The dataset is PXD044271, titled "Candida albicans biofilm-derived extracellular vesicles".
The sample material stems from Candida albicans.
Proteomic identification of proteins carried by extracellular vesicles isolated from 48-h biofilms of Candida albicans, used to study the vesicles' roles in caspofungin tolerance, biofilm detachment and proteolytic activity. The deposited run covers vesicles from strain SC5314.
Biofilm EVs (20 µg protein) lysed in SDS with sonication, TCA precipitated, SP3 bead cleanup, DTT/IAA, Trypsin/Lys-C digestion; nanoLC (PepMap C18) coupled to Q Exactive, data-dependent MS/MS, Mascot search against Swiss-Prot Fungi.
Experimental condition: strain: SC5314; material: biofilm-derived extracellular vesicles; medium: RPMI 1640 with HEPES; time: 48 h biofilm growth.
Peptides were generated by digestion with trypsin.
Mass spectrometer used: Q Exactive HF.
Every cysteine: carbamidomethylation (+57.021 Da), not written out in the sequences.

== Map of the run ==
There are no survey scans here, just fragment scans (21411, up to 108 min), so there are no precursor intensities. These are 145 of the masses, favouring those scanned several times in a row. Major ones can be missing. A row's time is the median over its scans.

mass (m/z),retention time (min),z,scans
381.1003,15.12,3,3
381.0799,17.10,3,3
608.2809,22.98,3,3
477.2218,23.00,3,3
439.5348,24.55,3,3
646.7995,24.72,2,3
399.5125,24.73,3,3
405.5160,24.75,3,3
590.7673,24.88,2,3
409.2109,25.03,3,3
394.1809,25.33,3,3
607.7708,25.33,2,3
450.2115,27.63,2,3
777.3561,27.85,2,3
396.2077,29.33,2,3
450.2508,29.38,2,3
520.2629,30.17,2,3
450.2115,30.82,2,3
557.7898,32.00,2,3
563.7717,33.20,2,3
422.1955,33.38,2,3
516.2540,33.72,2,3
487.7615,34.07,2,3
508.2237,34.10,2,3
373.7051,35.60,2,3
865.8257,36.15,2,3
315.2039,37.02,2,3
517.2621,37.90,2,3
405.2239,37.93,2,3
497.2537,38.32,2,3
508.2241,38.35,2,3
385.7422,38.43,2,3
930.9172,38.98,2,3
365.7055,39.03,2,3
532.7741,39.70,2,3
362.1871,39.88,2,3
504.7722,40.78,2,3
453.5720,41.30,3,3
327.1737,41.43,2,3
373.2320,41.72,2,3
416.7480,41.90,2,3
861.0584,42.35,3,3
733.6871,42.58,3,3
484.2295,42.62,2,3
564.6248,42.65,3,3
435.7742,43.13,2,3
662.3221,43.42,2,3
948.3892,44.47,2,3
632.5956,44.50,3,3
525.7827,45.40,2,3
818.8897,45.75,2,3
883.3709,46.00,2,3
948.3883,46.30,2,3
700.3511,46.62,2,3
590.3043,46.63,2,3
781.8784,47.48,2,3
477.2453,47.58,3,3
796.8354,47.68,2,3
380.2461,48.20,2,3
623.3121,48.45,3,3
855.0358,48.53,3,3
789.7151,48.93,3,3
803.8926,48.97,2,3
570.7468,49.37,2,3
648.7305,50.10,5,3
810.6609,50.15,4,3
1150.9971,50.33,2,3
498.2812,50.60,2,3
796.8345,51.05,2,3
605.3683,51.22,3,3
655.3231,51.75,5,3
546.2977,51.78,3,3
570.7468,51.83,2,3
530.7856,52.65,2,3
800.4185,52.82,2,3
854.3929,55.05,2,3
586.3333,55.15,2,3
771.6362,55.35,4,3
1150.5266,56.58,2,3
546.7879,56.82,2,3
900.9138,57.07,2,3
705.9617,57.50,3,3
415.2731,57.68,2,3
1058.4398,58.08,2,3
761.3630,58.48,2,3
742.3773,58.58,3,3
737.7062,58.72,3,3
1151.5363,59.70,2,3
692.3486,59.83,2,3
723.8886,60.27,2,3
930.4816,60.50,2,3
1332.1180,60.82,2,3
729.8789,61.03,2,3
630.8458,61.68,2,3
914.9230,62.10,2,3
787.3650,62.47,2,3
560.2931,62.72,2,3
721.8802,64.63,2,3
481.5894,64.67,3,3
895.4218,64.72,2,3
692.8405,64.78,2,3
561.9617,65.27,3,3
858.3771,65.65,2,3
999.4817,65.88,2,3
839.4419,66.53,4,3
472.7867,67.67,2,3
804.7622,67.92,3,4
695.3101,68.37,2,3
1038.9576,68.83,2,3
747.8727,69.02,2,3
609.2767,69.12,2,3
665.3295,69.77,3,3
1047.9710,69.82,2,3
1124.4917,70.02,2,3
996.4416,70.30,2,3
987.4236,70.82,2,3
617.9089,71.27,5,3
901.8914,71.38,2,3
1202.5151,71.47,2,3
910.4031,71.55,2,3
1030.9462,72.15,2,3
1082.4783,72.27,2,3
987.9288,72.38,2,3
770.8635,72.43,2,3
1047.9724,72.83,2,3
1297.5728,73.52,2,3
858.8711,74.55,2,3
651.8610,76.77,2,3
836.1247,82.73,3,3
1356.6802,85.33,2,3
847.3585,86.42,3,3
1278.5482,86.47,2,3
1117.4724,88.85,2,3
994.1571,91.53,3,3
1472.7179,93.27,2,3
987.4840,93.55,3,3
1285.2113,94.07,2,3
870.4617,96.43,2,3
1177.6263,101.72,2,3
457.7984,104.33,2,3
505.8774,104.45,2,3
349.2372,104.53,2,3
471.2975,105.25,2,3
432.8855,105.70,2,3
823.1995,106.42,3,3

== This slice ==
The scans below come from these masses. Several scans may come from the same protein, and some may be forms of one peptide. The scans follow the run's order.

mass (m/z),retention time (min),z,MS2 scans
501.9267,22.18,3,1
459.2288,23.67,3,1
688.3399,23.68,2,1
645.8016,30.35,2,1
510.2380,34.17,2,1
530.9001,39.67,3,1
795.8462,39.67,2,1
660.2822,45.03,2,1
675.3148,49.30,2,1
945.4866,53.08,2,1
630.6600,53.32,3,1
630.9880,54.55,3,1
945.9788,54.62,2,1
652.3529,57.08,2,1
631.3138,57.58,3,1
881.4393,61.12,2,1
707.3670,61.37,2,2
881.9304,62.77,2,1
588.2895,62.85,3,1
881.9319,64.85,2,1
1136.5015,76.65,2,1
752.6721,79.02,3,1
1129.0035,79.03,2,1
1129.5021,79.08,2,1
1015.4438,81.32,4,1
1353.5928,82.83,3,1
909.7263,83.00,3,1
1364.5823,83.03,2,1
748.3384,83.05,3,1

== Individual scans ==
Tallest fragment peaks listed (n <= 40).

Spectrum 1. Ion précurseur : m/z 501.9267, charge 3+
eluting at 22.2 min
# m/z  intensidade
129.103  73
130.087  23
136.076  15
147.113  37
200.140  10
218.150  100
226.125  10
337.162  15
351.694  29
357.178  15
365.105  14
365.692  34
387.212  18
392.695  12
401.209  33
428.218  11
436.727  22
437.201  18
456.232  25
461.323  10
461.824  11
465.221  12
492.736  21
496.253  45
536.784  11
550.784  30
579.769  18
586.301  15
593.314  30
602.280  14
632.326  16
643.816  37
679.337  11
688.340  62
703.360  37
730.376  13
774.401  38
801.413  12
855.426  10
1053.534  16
Annotation: 147.113 [y1], 218.150 [y2], 632.326 [y6], 703.360 [y7], 774.401 [y8], 456.232 [y9++], 1053.534 [y11], 688.340 [y15++], 226.125 [b5++], 593.314 [b7], 730.376 [b8], 365.692 [b8++], 801.413 [b9], 401.209 [b9++], 436.727 [b10++], 550.784 [b12++], 586.301 [b13++], 643.816 [b14++], 679.337 [b15++], 129.103 [y1-H2O], 130.087 [y1-NH3], 200.140 [y2-H2O], 357.178 [b8-NH3++], 392.695 [b9-NH3++], 855.426 [b10-NH3], 428.218 [b10-NH3++], 492.736 [b11-NH3++], 496.253 [parent-NH3+++], 337.162 [GAHA internal]
Ranking:
#1 KGGAHAAHAAEVADAK | 0.99

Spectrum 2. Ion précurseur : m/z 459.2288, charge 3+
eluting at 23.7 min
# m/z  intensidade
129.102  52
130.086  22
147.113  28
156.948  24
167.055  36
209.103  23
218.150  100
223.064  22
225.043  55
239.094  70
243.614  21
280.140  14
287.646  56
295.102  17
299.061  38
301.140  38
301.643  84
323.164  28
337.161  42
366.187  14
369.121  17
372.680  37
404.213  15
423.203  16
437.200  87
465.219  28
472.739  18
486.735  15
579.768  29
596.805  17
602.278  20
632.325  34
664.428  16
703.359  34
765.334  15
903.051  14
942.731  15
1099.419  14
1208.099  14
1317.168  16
Relative to scan 1, this peptide measures about 128.09 Da lighter. Shared peaks include scan 1's y1, y2, y6 and y7. Moved by the same mass, divided by the ion's charge: that scan's b7 to 465.219 (b6 here), b8 to 602.278 (b7 here), b8++ to 301.643 (b7++ here), b9++ to 337.161 (b8++ here), b10++ to 372.680 (b9++ here).
Annotation: 147.113 [y1], 218.150 [y2], 404.213 [y4], 632.325 [y6], 703.359 [y7], 465.219 [b6], 602.278 [b7], 301.643 [b7++], 337.161 [b8++], 372.680 [b9++], 437.200 [b10++], 486.735 [b11++], 579.768 [b13++], 129.102 [y1-H2O], 130.086 [y1-NH3], 209.103 [AH internal], 280.140 [AHA internal]
Ranking:
#1 GGAHAAHAAEVADAK | 0.99

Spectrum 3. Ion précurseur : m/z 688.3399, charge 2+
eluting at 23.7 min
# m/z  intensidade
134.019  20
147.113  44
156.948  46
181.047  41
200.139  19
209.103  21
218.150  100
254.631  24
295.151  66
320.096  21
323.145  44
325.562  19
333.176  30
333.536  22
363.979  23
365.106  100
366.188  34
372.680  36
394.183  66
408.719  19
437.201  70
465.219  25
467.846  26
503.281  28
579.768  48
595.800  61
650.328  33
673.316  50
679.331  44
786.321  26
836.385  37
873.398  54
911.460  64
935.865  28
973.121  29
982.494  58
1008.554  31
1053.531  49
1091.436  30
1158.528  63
The same neutral mass as scan 2, in a different charge state and at about the same time. The peaks in common include that scan's b6, b9++, b10++, b13++, y1 and y2.
Annotation: 147.113 [y1], 218.150 [y2], 333.176 [y3], 503.281 [y5], 911.460 [y9], 982.494 [y10], 1053.531 [y11], 595.800 [y12++], 323.145 [b4], 394.183 [b5], 465.219 [b6], 673.316 [b8], 372.680 [b9++], 873.398 [b10], 437.201 [b10++], 1158.528 [b13], 579.768 [b13++], 200.139 [y2-H2O], 295.151 [a4], 366.188 [a5], 679.331 [parent-H2O++], 209.103 [AH internal]
Ranking:
#1 GGAHAAHAAEVADAK | 0.99

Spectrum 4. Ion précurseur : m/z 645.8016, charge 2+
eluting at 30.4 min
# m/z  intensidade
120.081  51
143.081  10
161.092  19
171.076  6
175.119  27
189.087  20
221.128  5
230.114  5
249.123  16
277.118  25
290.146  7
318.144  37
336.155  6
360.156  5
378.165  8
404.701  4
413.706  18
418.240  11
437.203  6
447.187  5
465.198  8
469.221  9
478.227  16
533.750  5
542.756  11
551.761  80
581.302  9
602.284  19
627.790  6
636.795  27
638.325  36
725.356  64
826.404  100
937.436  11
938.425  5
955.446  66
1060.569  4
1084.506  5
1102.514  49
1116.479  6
Annotation: 175.119 [y1], 290.146 [y2], 418.240 [y3], 581.302 [y4], 638.325 [y5], 725.356 [y6], 826.404 [y7], 413.706 [y7++], 955.446 [y8], 478.227 [y8++], 1102.514 [y9], 551.761 [y9++], 602.284 [y10++], 189.087 [b2], 336.155 [b3], 465.198 [b4], 1116.479 [b10], 404.701 [y7-H2O++], 937.436 [y8-H2O], 938.425 [y8-NH3], 469.221 [y8-H2O++], 1084.506 [y9-H2O], 542.756 [y9-H2O++], 171.076 [b2-H2O], 318.144 [b3-H2O], 447.187 [b4-H2O], 161.092 [a2], 437.203 [a4], 636.795 [parent-H2O++], 221.128 [TF-CO internal], 249.123 [TF internal], 277.118 [FE internal], 360.156 [TFE-H2O internal], 378.165 [TFE internal], 120.081 [F immonium]
Ranking:
#1 STFETSGYKDR | 0.99

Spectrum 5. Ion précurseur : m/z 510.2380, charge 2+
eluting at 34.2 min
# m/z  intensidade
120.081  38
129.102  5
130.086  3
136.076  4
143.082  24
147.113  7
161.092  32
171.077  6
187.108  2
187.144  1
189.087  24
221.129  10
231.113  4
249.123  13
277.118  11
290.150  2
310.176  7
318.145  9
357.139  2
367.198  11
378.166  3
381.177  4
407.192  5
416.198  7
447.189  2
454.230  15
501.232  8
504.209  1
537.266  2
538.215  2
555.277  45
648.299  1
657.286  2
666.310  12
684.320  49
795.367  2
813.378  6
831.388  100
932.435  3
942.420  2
Against scan 4, the neutral mass is about 271.13 Da lighter. Shared peaks include scan 4's b2. Moved by the same mass: scan 4's y3 to 147.113 (y1 here), y4 to 310.176 (y2 here), y5 to 367.198 (y3 here), y6 to 454.230 (y4 here), y7 to 555.277 (y5 here).
Annotation: 147.113 [y1], 310.176 [y2], 367.198 [y3], 454.230 [y4], 555.277 [y5], 684.320 [y6], 831.388 [y7], 416.198 [y7++], 932.435 [y8], 189.087 [b2], 129.102 [y1-H2O], 130.086 [y1-NH3], 537.266 [y5-H2O], 666.310 [y6-H2O], 813.378 [y7-H2O], 407.192 [y7-H2O++], 171.077 [b2-H2O], 318.145 [b3-H2O], 447.189 [b4-H2O], 161.092 [a2], 501.232 [parent-H2O++], 221.129 [TF-CO internal], 231.113 [TF-H2O internal], 249.123 [TF internal], 277.118 [FE internal], 378.166 [TFE internal], 120.081 [F immonium], 136.076 [Y immonium]
Ranking:
#1 STFETSGYK | 0.99

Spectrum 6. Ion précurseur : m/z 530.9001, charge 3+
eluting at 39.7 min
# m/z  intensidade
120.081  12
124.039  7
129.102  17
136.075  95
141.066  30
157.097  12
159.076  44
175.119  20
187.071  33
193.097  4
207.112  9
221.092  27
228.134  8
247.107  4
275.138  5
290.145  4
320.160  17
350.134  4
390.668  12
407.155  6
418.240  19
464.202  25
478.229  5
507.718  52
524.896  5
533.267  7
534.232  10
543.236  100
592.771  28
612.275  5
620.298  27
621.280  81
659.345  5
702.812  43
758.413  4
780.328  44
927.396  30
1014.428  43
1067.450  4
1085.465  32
Annotation: 175.119 [y1], 290.145 [y2], 418.240 [y3], 533.267 [y4], 620.298 [y5], 780.328 [y6], 390.668 [y6++], 927.396 [y7], 464.202 [y7++], 1014.428 [y8], 507.718 [y8++], 1085.465 [y9], 543.236 [y9++], 592.771 [y10++], 621.280 [y11++], 702.812 [y12++], 187.071 [b2], 350.134 [b3], 407.155 [b4], 1067.450 [y9-H2O], 534.232 [y9-H2O++], 612.275 [y11-H2O++], 159.076 [a2], 524.896 [parent-H2O+++], 129.102 [GV-CO internal], 157.097 [GV internal], 193.097 [YG-CO internal], 221.092 [YG internal], 228.134 [GVA internal], 320.160 [YGV internal], 120.081 [F immonium], 136.075 [Y immonium]
Ranking:
#1 GEYGVASFCSDKDR | 0.99

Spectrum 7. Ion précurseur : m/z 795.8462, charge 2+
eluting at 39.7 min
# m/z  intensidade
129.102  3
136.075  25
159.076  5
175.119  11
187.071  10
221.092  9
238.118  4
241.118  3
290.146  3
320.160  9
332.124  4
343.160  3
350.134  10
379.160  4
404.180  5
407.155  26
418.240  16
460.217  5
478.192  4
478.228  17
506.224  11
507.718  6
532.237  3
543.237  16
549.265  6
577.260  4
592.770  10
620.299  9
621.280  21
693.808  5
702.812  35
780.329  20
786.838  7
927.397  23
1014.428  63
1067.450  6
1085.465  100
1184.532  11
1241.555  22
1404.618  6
The same neutral mass as scan 6, in a different charge state and at about the same time. The peaks in common include that scan's y7, y8, y8++, y9, y9++, y10++, y11++ and y12++.
Annotation: 175.119 [y1], 290.146 [y2], 418.240 [y3], 620.299 [y5], 780.329 [y6], 927.397 [y7], 1014.428 [y8], 507.718 [y8++], 1085.465 [y9], 543.237 [y9++], 1184.532 [y10], 592.770 [y10++], 1241.555 [y11], 621.280 [y11++], 1404.618 [y12], 702.812 [y12++], 187.071 [b2], 350.134 [b3], 407.155 [b4], 506.224 [b5], 577.260 [b6], 1067.450 [y9-H2O], 693.808 [y12-H2O++], 332.124 [b3-H2O], 159.076 [a2], 379.160 [a4], 478.228 [a5], 549.265 [a6], 786.838 [parent-H2O++], 221.092 [YG internal], 320.160 [YGV internal], 136.075 [Y immonium]
Ranking:
#1 GEYGVASFCSDKDR | 0.99

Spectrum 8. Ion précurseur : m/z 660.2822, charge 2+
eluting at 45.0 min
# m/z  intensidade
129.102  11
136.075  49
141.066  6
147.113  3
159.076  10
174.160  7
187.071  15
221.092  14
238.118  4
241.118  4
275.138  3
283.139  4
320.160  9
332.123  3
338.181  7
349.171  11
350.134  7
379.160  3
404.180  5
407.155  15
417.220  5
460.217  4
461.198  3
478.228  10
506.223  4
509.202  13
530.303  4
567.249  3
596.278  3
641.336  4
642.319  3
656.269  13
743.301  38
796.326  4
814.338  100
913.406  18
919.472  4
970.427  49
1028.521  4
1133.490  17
Relative to scan 7, the neutral mass is about 271.13 Da lighter. Recurring here: scan 7's b2, b3, b4 and b5. Moved by the same mass: scan 7's y3 to 147.113 (y1 here), y5 to 349.171 (y3 here), y6 to 509.202 (y4 here), y7 to 656.269 (y5 here), y8 to 743.301 (y6 here).
Annotation: 147.113 [y1], 349.171 [y3], 509.202 [y4], 656.269 [y5], 743.301 [y6], 814.338 [y7], 913.406 [y8], 970.427 [y9], 1133.490 [y10], 567.249 [y10++], 187.071 [b2], 350.134 [b3], 407.155 [b4], 506.223 [b5], 129.102 [y1-H2O], 796.326 [y7-H2O], 332.123 [b3-H2O], 159.076 [a2], 379.160 [a4], 478.228 [a5], 221.092 [YG internal], 320.160 [YGV internal], 136.075 [Y immonium]
Ranking:
#1 GEYGVASFCSDK | 0.99

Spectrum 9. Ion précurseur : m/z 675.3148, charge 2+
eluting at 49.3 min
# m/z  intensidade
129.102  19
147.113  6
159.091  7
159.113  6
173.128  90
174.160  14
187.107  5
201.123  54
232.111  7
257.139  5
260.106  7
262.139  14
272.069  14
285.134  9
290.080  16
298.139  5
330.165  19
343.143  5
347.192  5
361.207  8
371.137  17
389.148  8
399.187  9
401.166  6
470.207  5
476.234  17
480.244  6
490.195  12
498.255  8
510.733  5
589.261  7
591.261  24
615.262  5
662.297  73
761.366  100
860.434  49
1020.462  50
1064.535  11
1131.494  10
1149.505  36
Annotation: 147.113 [y1], 262.139 [y2], 361.207 [y3], 476.234 [y4], 591.261 [y5], 662.297 [y6], 761.366 [y7], 860.434 [y8], 1020.462 [y9], 510.733 [y9++], 1149.505 [y10], 201.123 [b2], 330.165 [b3], 490.195 [b4], 589.261 [b5], 129.102 [y1-H2O], 1131.494 [y10-H2O], 173.128 [a2], 232.111 [CV-CO internal], 260.106 [CV internal], 272.069 [EC-H2O internal], 290.080 [EC internal], 371.137 [ECV-H2O internal], 389.148 [ECV internal], 401.166 [VADD internal]
Ranking:
#1 SLECVVADDVDK | 0.99

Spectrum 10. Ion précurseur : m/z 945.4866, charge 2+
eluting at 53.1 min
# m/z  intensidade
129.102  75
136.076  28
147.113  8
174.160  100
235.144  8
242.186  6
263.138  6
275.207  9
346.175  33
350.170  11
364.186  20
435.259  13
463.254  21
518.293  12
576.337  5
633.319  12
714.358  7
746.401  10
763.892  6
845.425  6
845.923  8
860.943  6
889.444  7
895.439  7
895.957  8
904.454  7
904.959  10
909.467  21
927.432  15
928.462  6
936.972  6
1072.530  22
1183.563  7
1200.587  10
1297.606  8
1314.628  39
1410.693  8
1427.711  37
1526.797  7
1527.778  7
Annotation: 147.113 [y1], 275.207 [y2], 518.293 [y4], 633.319 [y5], 746.401 [y6], 909.467 [y7], 1072.530 [y8], 1200.587 [y9], 1314.628 [y10], 1427.711 [y11], 714.358 [y11++], 763.892 [y12++], 845.425 [y13++], 364.186 [b3], 463.254 [b4], 576.337 [b5], 129.102 [y1-H2O], 1183.563 [y9-NH3], 1297.606 [y10-NH3], 1410.693 [y11-NH3], 346.175 [b3-H2O], 435.259 [a4], 936.972 [parent-NH3++], 235.144 [YV-CO internal], 263.138 [YV internal], 350.170 [SYV internal], 136.076 [Y immonium], 845.923 [y13++ iso1]
Ranking:
#1 LSYVLNQYYLDQDKK | 0.99

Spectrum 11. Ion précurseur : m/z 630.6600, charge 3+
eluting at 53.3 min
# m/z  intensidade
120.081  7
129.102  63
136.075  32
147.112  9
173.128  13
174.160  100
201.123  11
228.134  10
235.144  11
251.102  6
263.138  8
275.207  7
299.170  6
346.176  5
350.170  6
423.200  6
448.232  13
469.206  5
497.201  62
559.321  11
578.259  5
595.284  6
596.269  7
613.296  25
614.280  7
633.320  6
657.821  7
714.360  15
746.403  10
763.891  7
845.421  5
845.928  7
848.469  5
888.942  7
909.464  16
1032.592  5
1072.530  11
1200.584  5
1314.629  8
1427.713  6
Same neutral mass as scan 10, in a different charge state and at about the same time. Recurring here: scan 10's y7, y8, y9, y10, y11, y11++, y12++ and y13++.
Annotation: 147.112 [y1], 275.207 [y2], 633.320 [y5], 746.403 [y6], 909.464 [y7], 1072.530 [y8], 1200.584 [y9], 1314.629 [y10], 657.821 [y10++], 1427.713 [y11], 714.360 [y11++], 763.891 [y12++], 845.421 [y13++], 888.942 [y14++], 201.123 [b2], 129.102 [y1-H2O], 346.176 [b3-H2O], 173.128 [a2], 350.170 [SYV internal], 136.075 [Y immonium], 845.928 [y13++ iso1]
Ranking:
#1 LSYVLNQYYLDQDKK | 0.99

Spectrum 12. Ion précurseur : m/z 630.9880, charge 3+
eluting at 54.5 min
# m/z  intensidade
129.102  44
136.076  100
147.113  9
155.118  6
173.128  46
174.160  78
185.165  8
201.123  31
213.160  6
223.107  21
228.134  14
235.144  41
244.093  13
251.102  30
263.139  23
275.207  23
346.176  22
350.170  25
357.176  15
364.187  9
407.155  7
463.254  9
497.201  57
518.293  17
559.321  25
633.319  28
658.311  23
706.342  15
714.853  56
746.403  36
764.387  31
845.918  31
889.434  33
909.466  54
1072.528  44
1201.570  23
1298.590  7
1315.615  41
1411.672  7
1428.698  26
Annotation: 147.113 [y1], 275.207 [y2], 518.293 [y4], 633.319 [y5], 746.403 [y6], 909.466 [y7], 1072.528 [y8], 1201.570 [y9], 1315.615 [y10], 658.311 [y10++], 1428.698 [y11], 714.853 [y11++], 764.387 [y12++], 845.918 [y13++], 889.434 [y14++], 201.123 [b2], 364.187 [b3], 463.254 [b4], 129.102 [y1-H2O], 1298.590 [y10-NH3], 1411.672 [y11-NH3], 706.342 [y11-NH3++], 346.176 [b3-H2O], 173.128 [a2], 185.165 [VL-CO internal], 213.160 [VL internal], 223.107 [SY-CO internal], 228.134 [LN internal], 235.144 [YV-CO internal], 244.093 [NE internal], 251.102 [SY internal], 263.139 [YV internal], 350.170 [SYV internal], 357.176 [LNE internal], 407.155 [NEY internal], 136.076 [Y immonium]
Ranking:
#1 LSYVLNEYYLDQDKK | 0.99

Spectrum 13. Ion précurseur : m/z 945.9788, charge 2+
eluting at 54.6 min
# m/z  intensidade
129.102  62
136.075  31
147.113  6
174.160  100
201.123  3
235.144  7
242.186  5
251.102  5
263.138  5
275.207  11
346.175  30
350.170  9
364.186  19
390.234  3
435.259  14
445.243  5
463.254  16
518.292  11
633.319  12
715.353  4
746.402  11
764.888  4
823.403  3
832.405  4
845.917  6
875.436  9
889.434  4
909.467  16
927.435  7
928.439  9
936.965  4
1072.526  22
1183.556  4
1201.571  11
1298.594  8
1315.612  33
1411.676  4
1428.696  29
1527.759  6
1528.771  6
Same neutral mass as scan 12, at another charge and at about the same time. Recurring here: that scan's y6, y7, y8, y9, y10, y11, y13++ and y14++.
Annotation: 147.113 [y1], 275.207 [y2], 390.234 [y3], 518.292 [y4], 633.319 [y5], 746.402 [y6], 909.467 [y7], 1072.526 [y8], 1201.571 [y9], 1315.612 [y10], 1428.696 [y11], 1527.759 [y12], 845.917 [y13++], 889.434 [y14++], 201.123 [b2], 364.186 [b3], 463.254 [b4], 129.102 [y1-H2O], 1183.556 [y9-H2O], 1298.594 [y10-NH3], 1411.676 [y11-NH3], 346.175 [b3-H2O], 445.243 [b4-H2O], 435.259 [a4], 936.965 [parent-H2O++], 235.144 [YV-CO internal], 251.102 [SY internal], 263.138 [YV internal], 350.170 [SYV internal], 136.075 [Y immonium], 1528.771 [y12 iso1]
Ranking:
#1 LSYVLNEYYLDQDKK | 0.99

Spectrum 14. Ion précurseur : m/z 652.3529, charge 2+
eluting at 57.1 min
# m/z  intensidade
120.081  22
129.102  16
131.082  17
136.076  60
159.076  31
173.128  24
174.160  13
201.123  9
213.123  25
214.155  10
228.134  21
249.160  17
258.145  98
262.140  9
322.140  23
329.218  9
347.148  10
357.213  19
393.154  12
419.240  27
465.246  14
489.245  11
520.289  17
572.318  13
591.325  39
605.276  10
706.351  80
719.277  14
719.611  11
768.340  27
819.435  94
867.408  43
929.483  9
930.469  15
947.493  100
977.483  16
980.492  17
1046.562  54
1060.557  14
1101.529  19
Annotation: 419.240 [y3], 520.289 [y4], 591.325 [y5], 706.351 [y6], 819.435 [y7], 947.493 [y8], 1046.562 [y9], 159.076 [b2], 258.145 [b3], 357.213 [b4], 929.483 [y8-H2O], 930.469 [y8-NH3], 465.246 [y8-H2O++], 131.082 [a2], 329.218 [a4], 228.134 [VQ internal], 120.081 [F immonium]
Ranking:
#1 SAVVQIDATPFR | 0.99
Further peaks fit a co-eluting peptide: SAYIVYDLDDK/2 at m/z 651.32, with 262.140 [y2], 322.140 [b3], 605.276 [y5], 768.340 [y6], 867.408 [y7], 980.492 [y8]

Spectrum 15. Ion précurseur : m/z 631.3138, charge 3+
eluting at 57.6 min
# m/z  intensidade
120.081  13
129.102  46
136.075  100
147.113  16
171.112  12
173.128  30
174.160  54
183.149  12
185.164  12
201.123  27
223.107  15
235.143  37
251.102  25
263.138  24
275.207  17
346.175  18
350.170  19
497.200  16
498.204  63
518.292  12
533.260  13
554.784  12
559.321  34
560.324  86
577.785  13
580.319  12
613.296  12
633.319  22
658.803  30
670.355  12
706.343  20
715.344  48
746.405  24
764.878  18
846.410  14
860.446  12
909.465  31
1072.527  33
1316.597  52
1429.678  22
Compared with scan 13, the neutral mass is about 0.98 Da heavier. The peaks in common include that scan's b2, y1, y2, y4, y5, y6, y7 and y8. Moved by the same mass, divided by the ion's charge: that scan's y10 to 1316.597, y11 to 1429.678, y13++ to 846.410.
Annotation: 147.113 [y1], 275.207 [y2], 518.292 [y4], 633.319 [y5], 746.405 [y6], 909.465 [y7], 1072.527 [y8], 1316.597 [y10], 658.803 [y10++], 1429.678 [y11], 715.344 [y11++], 764.878 [y12++], 846.410 [y13++], 201.123 [b2], 129.102 [y1-H2O], 706.343 [y11-H2O++], 346.175 [b3-H2O], 173.128 [a2], 223.107 [SY-CO internal], 235.143 [YV-CO internal], 251.102 [SY internal], 263.138 [YV internal], 350.170 [SYV internal], 136.075 [Y immonium]
Ranking:
#1 LSYVLN(+0.98)EYYLDQDKK | 0.98

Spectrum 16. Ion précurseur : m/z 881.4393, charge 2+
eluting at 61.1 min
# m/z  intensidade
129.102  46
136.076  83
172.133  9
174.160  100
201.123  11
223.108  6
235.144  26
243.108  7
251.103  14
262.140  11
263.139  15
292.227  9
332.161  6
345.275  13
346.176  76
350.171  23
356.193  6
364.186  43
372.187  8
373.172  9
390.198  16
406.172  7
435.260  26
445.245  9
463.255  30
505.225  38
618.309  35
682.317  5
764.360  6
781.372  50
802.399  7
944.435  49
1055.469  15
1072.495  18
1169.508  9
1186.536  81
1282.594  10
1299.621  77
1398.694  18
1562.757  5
Compared with scan 11, the neutral mass is about 128.09 Da lighter. Shared peaks include that scan's b2. Shifted by that mass: scan 11's y5 to 505.225 (y4 here), y6 to 618.309 (y5 here), y7 to 781.372 (y6 here), y8 to 944.435 (y7 here), y9 to 1072.495 (y8 here).
Annotation: 262.140 [y2], 390.198 [y3], 505.225 [y4], 618.309 [y5], 781.372 [y6], 944.435 [y7], 1072.495 [y8], 1186.536 [y9], 1299.621 [y10], 1398.694 [y11], 201.123 [b2], 364.186 [b3], 463.255 [b4], 129.102 [y1-H2O], 372.187 [y3-H2O], 373.172 [y3-NH3], 1055.469 [y8-NH3], 1169.508 [y9-NH3], 1282.594 [y10-NH3], 346.176 [b3-H2O], 445.245 [b4-H2O], 435.260 [a4], 223.108 [SY-CO internal], 235.144 [YV-CO internal], 243.108 [NQ internal], 251.103 [SY internal], 263.139 [YV internal], 332.161 [SYV-H2O internal], 350.171 [SYV internal], 356.193 [LNQ internal], 406.172 [NQY internal], 136.076 [Y immonium]
Ranking:
#1 LSYVLNQYYLDQDK | 0.99

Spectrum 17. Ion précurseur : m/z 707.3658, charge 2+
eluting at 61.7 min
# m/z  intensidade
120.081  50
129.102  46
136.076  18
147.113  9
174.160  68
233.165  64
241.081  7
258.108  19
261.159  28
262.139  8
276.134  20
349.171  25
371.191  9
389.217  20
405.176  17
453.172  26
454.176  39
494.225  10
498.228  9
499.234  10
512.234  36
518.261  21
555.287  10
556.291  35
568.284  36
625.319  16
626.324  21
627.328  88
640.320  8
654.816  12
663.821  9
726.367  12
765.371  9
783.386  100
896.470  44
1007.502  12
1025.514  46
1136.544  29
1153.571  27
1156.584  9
Annotation: 147.113 [y1], 262.139 [y2], 349.171 [y3], 512.234 [y4], 625.319 [y5], 726.367 [y6], 783.386 [y7], 896.470 [y8], 1025.514 [y9], 1153.571 [y10], 261.159 [b2], 389.217 [b3], 518.261 [b4], 129.102 [y1-H2O], 494.225 [y4-H2O], 765.371 [y7-H2O], 1007.502 [y9-H2O], 1136.544 [y10-NH3], 568.284 [y10-H2O++], 233.165 [a2], 258.108 [QE internal], 276.134 [FQ internal], 371.191 [QEI internal], 405.176 [FQE internal], 120.081 [F immonium], 136.076 [Y immonium]
Ranking:
#1 LFQEIGTLYSDK | 0.99

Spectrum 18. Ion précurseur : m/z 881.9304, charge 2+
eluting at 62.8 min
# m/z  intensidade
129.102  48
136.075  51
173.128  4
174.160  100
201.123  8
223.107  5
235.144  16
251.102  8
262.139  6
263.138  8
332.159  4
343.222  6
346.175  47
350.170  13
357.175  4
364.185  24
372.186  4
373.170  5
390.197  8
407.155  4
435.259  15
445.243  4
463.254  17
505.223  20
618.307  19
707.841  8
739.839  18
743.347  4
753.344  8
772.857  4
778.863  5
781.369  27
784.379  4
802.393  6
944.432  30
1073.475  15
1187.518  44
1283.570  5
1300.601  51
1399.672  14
Compared with scan 12, this peptide measures about 128.10 Da lighter. The peaks in common include that scan's b2, b3 and b4. Moved by the same mass: that scan's y4 to 390.197 (y3 here), y5 to 505.223 (y4 here), y6 to 618.307 (y5 here), y7 to 781.369 (y6 here), y8 to 944.432 (y7 here).
Annotation: 262.139 [y2], 390.197 [y3], 505.223 [y4], 618.307 [y5], 781.369 [y6], 944.432 [y7], 1073.475 [y8], 1187.518 [y9], 1300.601 [y10], 1399.672 [y11], 201.123 [b2], 364.185 [b3], 463.254 [b4], 129.102 [y1-H2O], 372.186 [y3-H2O], 373.170 [y3-NH3], 1283.570 [y10-NH3], 346.175 [b3-H2O], 445.243 [b4-H2O], 802.393 [b7-NH3], 173.128 [a2], 435.259 [a4], 223.107 [SY-CO internal], 235.144 [YV-CO internal], 251.102 [SY internal], 263.138 [YV internal], 332.159 [SYV-H2O internal], 350.170 [SYV internal], 357.175 [LNE internal], 407.155 [NEY internal], 136.075 [Y immonium]
Ranking:
#1 LSYVLNEYYLDQDK | 0.99

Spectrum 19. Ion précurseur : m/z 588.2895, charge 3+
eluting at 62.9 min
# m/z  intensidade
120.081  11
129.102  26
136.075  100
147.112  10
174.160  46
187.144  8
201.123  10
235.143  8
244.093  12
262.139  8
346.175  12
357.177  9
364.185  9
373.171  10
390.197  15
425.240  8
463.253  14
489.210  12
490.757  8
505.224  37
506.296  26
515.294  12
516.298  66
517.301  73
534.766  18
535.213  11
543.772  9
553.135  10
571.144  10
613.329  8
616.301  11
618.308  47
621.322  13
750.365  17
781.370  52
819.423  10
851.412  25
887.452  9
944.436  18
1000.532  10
Same neutral mass as scan 18, at another charge and at about the same time. Shared peaks include scan 18's b3, b4, y2, y3, y4, y5, y6 and y7.
Annotation: 147.112 [y1], 262.139 [y2], 390.197 [y3], 505.224 [y4], 618.308 [y5], 781.370 [y6], 944.436 [y7], 201.123 [b2], 364.185 [b3], 463.253 [b4], 819.423 [b7], 129.102 [y1-H2O], 373.171 [y3-NH3], 346.175 [b3-H2O], 244.093 [NE internal], 357.177 [LNE internal], 136.075 [Y immonium]
Ranking:
#1 LSYVLNEYYLDQDK | 0.99

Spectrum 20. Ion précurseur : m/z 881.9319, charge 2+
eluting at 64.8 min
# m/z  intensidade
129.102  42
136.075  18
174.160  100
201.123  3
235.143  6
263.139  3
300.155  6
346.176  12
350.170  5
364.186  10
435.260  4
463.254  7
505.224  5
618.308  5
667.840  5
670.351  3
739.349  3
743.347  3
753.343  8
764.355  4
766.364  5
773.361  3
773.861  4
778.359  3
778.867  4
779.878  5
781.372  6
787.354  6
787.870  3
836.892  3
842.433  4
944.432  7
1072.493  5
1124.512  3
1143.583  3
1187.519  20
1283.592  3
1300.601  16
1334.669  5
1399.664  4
The same neutral mass as scan 19, at another charge, but 2 min later. Recurring here: that scan's b2, b3, b4, y4, y5, y6 and y7.
Annotation: 505.224 [y4], 618.308 [y5], 781.372 [y6], 944.432 [y7], 1187.519 [y9], 1300.601 [y10], 1399.664 [y11], 201.123 [b2], 364.186 [b3], 463.254 [b4], 129.102 [y1-H2O], 773.361 [y12-NH3++], 346.176 [b3-H2O], 435.260 [a4], 350.170 [SYV internal], 136.075 [Y immonium], 773.861 [y12-NH3++ iso1]
Ranking:
#1 LSYVLNEYYLDQDK | 0.99

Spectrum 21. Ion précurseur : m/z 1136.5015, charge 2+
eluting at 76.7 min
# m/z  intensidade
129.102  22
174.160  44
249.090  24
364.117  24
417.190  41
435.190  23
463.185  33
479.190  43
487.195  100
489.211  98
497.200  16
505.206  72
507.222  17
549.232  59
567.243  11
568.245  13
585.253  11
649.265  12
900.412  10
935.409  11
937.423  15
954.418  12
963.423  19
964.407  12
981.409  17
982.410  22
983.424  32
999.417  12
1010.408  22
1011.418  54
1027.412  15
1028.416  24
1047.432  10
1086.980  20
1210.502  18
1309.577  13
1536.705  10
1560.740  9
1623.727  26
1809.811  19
Annotation: 900.412 [y7], 1210.502 [y9], 1309.577 [y10], 1536.705 [y13], 1623.727 [y14], 1809.811 [y15], 249.090 [b2], 364.117 [b3], 463.185 [b4], 649.265 [b5], 963.423 [b9], 129.102 [y1-H2O], 435.190 [a4]
Ranking:
#1 M(+15.99)TDVWSGGIVYM(+15.99)YFEEANK | 0.99

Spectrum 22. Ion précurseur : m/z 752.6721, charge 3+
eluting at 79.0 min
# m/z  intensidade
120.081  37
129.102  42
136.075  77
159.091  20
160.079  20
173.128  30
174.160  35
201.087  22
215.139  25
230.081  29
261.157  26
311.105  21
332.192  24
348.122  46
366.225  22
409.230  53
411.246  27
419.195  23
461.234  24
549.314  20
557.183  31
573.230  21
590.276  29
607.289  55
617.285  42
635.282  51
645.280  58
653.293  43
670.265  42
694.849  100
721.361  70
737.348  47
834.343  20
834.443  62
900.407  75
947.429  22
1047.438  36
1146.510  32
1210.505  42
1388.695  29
Against scan 21, this peptide measures about 15.99 Da lighter. The peaks in common include scan 21's y7 and y9. Moved by the same mass: that scan's b3 to 348.122, b9 to 947.429.
Annotation: 261.157 [y2], 332.192 [y3], 461.234 [y4], 590.276 [y5], 737.348 [y6], 900.407 [y7], 1047.438 [y8], 1210.505 [y9], 348.122 [b3], 834.343 [b8], 947.429 [b9], 129.102 [y1-H2O], 1146.510 [y9-CH4SO], 120.081 [F immonium], 136.075 [Y immonium], 159.091 [W immonium]
Ranking:
#1 MTDVWSGGIVYM(+15.99)YFEEANK | 0.99

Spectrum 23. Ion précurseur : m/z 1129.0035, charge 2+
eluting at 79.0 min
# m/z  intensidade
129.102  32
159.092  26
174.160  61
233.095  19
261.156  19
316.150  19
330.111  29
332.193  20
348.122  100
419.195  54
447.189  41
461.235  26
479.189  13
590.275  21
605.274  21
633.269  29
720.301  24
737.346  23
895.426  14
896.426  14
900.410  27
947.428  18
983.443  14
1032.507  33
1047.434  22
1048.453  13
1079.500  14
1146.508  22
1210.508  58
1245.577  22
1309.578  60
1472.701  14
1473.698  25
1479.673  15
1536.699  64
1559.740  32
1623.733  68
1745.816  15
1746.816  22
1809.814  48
Annotation: 261.156 [y2], 332.193 [y3], 461.235 [y4], 590.275 [y5], 737.346 [y6], 900.410 [y7], 1210.508 [y9], 1309.578 [y10], 1479.673 [y12], 1536.699 [y13], 1623.733 [y14], 1809.814 [y15], 233.095 [b2], 348.122 [b3], 447.189 [b4], 633.269 [b5], 720.301 [b6], 947.428 [b9], 129.102 [y1-H2O], 983.443 [y8-CH4SO], 1146.508 [y9-CH4SO], 1245.577 [y10-CH4SO], 1472.701 [y13-CH4SO], 1559.740 [y14-CH4SO], 1745.816 [y15-CH4SO], 330.111 [b3-H2O], 419.195 [a4], 605.274 [a5], 316.150 [TDV internal], 159.092 [W immonium], 1473.698 [y13-CH4SO iso1], 1746.816 [y15-CH4SO iso1]
Ranking:
#1 MTDVWSGGIVYM(+15.99)YFEEANK with an M+1 precursor | 0.99

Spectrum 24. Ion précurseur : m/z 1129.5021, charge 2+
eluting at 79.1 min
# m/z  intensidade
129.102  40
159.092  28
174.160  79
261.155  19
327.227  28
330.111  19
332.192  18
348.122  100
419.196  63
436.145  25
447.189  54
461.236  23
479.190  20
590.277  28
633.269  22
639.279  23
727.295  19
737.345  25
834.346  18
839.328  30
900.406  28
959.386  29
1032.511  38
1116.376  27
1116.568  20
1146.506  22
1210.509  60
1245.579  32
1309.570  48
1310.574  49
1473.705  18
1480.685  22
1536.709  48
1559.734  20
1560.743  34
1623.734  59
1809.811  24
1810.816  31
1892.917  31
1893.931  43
Annotation: 261.155 [y2], 332.192 [y3], 461.236 [y4], 590.277 [y5], 737.345 [y6], 900.406 [y7], 1210.509 [y9], 1309.570 [y10], 1536.709 [y13], 1623.734 [y14], 1809.811 [y15], 348.122 [b3], 447.189 [b4], 633.269 [b5], 834.346 [b8], 129.102 [y1-H2O], 1146.506 [y9-CH4SO], 1245.579 [y10-CH4SO], 1559.734 [y14-CH4SO], 330.111 [b3-H2O], 419.196 [a4], 159.092 [W immonium], 1310.574 [y10 iso1], 1560.743 [y14-CH4SO iso1], 1810.816 [y15 iso1]
Ranking:
#1 MTDVWSGGIVYM(+15.99)YFEEANK with an M+2 precursor | 0.99

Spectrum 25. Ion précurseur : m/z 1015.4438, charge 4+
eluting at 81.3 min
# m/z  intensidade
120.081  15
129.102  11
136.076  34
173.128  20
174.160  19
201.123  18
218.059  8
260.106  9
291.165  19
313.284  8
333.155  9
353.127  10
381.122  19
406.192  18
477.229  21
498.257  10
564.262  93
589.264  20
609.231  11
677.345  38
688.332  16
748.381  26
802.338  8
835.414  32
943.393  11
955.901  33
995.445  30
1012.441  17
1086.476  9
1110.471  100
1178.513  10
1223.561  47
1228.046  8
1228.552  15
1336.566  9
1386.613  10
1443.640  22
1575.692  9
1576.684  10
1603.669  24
Annotation: 291.165 [y3], 406.192 [y4], 477.229 [y5], 564.262 [y6], 677.345 [y7], 748.381 [y8], 835.414 [y9], 995.445 [y10], 1110.471 [y11], 1223.561 [y12], 1386.613 [y13], 1443.640 [y14], 1603.669 [y15], 802.338 [y15++], 201.123 [b2], 589.264 [b5], 688.332 [b6], 1575.692 [b14], 955.901 [b17++], 1012.441 [b18++], 1178.513 [b21++], 1228.046 [b22++], 1336.566 [b24++], 129.102 [y1-H2O], 173.128 [a2], 218.059 [CG internal], 260.106 [CV internal], 333.155 [FGQ internal], 381.122 [CGY internal], 120.081 [F immonium], 136.076 [Y immonium], 1228.552 [b22++ iso1], 1576.684 [b14 iso1]
Ranking:
#1 SLECVVADDVDKEDYGDLFGQVCGYIDCSAISADGSK with an M+1 precursor | 0.98

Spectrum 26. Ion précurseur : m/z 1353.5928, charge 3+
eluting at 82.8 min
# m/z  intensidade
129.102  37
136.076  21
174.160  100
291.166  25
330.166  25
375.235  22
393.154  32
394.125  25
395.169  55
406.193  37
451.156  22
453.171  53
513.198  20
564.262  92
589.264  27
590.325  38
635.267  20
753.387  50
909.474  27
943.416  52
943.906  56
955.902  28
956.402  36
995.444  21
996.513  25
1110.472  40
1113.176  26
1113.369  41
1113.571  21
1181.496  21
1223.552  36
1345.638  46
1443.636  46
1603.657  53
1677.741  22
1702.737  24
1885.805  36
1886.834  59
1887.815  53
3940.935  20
Annotation: 291.166 [y3], 406.193 [y4], 564.262 [y6], 995.444 [y10], 1110.472 [y11], 1223.552 [y12], 1443.636 [y14], 1603.657 [y15], 1702.737 [y16], 1887.815 [y18], 330.166 [b3], 589.264 [b5], 955.902 [b17++], 129.102 [y1-H2O], 136.076 [Y immonium], 956.402 [b17++ iso1]
Ranking:
#1 SLECVVADDVDKEDYGDLFGQVCGYIDCSAISADGSK with an M+1 precursor | 0.90

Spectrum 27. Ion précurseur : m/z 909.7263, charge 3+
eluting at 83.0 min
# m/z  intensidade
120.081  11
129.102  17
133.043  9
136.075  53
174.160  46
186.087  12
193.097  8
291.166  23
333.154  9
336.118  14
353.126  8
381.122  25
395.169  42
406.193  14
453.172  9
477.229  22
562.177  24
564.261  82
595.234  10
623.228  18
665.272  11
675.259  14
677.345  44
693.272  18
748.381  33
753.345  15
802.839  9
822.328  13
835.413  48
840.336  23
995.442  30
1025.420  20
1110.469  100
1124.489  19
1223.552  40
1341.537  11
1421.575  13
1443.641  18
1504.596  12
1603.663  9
Annotation: 291.166 [y3], 406.193 [y4], 477.229 [y5], 564.261 [y6], 677.345 [y7], 748.381 [y8], 835.413 [y9], 995.442 [y10], 1110.469 [y11], 1223.552 [y12], 1443.641 [y14], 1603.663 [y15], 693.272 [b6], 840.336 [b7], 1025.420 [b9], 1124.489 [b10], 1341.537 [b12], 1504.596 [b13], 129.102 [y1-H2O], 562.177 [b5-H2O], 675.259 [b6-H2O], 822.328 [b7-H2O], 665.272 [a6], 186.087 [GQ internal], 333.154 [FGQ internal], 336.118 [DYG internal], 381.122 [CGY internal], 120.081 [F immonium], 133.043 [C(cam) immonium], 136.075 [Y immonium]
Ranking:
#1 EDYGDLFGQVCGYIDCSAISADGSK | 0.99

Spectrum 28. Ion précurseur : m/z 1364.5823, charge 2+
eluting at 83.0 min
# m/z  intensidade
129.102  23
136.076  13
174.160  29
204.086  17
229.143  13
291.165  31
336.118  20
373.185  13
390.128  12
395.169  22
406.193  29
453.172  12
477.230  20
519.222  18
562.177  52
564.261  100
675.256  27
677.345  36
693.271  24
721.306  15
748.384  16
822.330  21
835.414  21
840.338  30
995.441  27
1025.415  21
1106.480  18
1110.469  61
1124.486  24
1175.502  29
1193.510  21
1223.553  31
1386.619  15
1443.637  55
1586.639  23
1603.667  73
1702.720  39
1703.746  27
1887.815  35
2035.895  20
Annotation: 291.165 [y3], 406.193 [y4], 477.230 [y5], 564.261 [y6], 677.345 [y7], 748.384 [y8], 835.414 [y9], 995.441 [y10], 1110.469 [y11], 1223.553 [y12], 1386.619 [y13], 1443.637 [y14], 1603.667 [y15], 1887.815 [y18], 693.271 [b6], 840.338 [b7], 1025.415 [b9], 1124.486 [b10], 129.102 [y1-H2O], 1586.639 [y15-NH3], 390.128 [b3-H2O], 562.177 [b5-H2O], 675.256 [b6-H2O], 822.330 [b7-H2O], 1106.480 [b10-H2O], 336.118 [DYG internal], 136.076 [Y immonium]
Ranking:
#1 EDYGDLFGQVCGYIDCSAISADGSK with an M+1 precursor | 0.99

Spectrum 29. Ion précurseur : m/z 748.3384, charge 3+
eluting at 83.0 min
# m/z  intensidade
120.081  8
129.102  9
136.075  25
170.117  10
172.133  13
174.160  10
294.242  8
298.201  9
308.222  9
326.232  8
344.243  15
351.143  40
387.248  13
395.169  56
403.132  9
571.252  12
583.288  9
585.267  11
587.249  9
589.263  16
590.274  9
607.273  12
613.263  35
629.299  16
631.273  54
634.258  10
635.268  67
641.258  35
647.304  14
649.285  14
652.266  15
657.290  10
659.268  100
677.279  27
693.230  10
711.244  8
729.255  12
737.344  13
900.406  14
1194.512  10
Annotation: 590.274 [y5], 737.344 [y6], 900.406 [y7], 1194.512 [y9], 129.102 [y1-H2O], 120.081 [F immonium], 136.075 [Y immonium]
Ranking:
#1 MTDVWSGGIVYMYFEEANK with an M+3 precursor | 0.85

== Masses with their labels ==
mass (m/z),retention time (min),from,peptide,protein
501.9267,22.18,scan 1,KGGAHAAHAAEVADAK,RPS8A
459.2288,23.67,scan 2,GGAHAAHAAEVADAK,RPS8A
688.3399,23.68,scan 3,GGAHAAHAAEVADAK,RPS8A
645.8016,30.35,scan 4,STFETSGYKDR,PHR1
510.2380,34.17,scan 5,STFETSGYK,PHR1
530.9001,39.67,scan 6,GEYGVASFCSDKDR,PHR1
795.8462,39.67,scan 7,GEYGVASFCSDKDR,PHR1
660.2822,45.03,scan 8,GEYGVASFCSDK,PHR1
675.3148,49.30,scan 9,SLECVVADDVDK,PHR1
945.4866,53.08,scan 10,LSYVLNQYYLDQDKK,PHR1
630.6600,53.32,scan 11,LSYVLNQYYLDQDKK,PHR1
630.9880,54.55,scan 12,LSYVLNEYYLDQDKK,PHR1 (or a close relative)
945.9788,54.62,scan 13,LSYVLNEYYLDQDKK,PHR1 (or a close relative)
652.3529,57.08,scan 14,SAVVQIDATPFR,RPS8A
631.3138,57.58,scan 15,LSYVLN(+0.98)EYYLDQDKK,PHR1 (or a close relative)
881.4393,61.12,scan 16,LSYVLNQYYLDQDK,PHR1
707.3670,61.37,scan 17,LFQEIGTLYSDK,PHR1
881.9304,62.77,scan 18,LSYVLNEYYLDQDK,PHR1 (or a close relative)
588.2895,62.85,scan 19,LSYVLNEYYLDQDK,PHR1 (or a close relative)
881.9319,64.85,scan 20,LSYVLNEYYLDQDK,PHR1 (or a close relative)
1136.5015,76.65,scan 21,M(+15.99)TDVWSGGIVYM(+15.99)YFEEANK,PHR1
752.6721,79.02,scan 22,MTDVWSGGIVYM(+15.99)YFEEANK,PHR1
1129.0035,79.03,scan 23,MTDVWSGGIVYM(+15.99)YFEEANK with an M+1 precursor,PHR1
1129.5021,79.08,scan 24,MTDVWSGGIVYM(+15.99)YFEEANK with an M+2 precursor,PHR1
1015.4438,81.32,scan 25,SLECVVADDVDKEDYGDLFGQVCGYIDCSAISADGSK with an M+1 precursor,PHR1
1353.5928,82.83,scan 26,SLECVVADDVDKEDYGDLFGQVCGYIDCSAISADGSK with an M+1 precursor,PHR1
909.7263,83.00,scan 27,EDYGDLFGQVCGYIDCSAISADGSK,PHR1
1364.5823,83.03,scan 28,EDYGDLFGQVCGYIDCSAISADGSK with an M+1 precursor,PHR1
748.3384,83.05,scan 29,MTDVWSGGIVYMYFEEANK with an M+3 precursor,PHR1

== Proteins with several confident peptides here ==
- Scans 1, 2, 3 and 14: 3 peptides of Small ribosomal subunit protein eS8 (RPS8A, Q59T44). These scans cover residues 99-110 and 125-140 of its 206 residues.
- Scans 4, 5, 6, 7, 8, 9, 10, 11, 12, 13, 15, 16, 17, 18, 19, 20, 21, 22, 23, 24, 25, 26, 27, 28 and 29: 13 peptides of pH-responsive protein 1 (PHR1, P43076). These scans cover residues 245-255, 280-310 and 387-452 of its 548 residues. 2 of the peptides could also come from a close relative.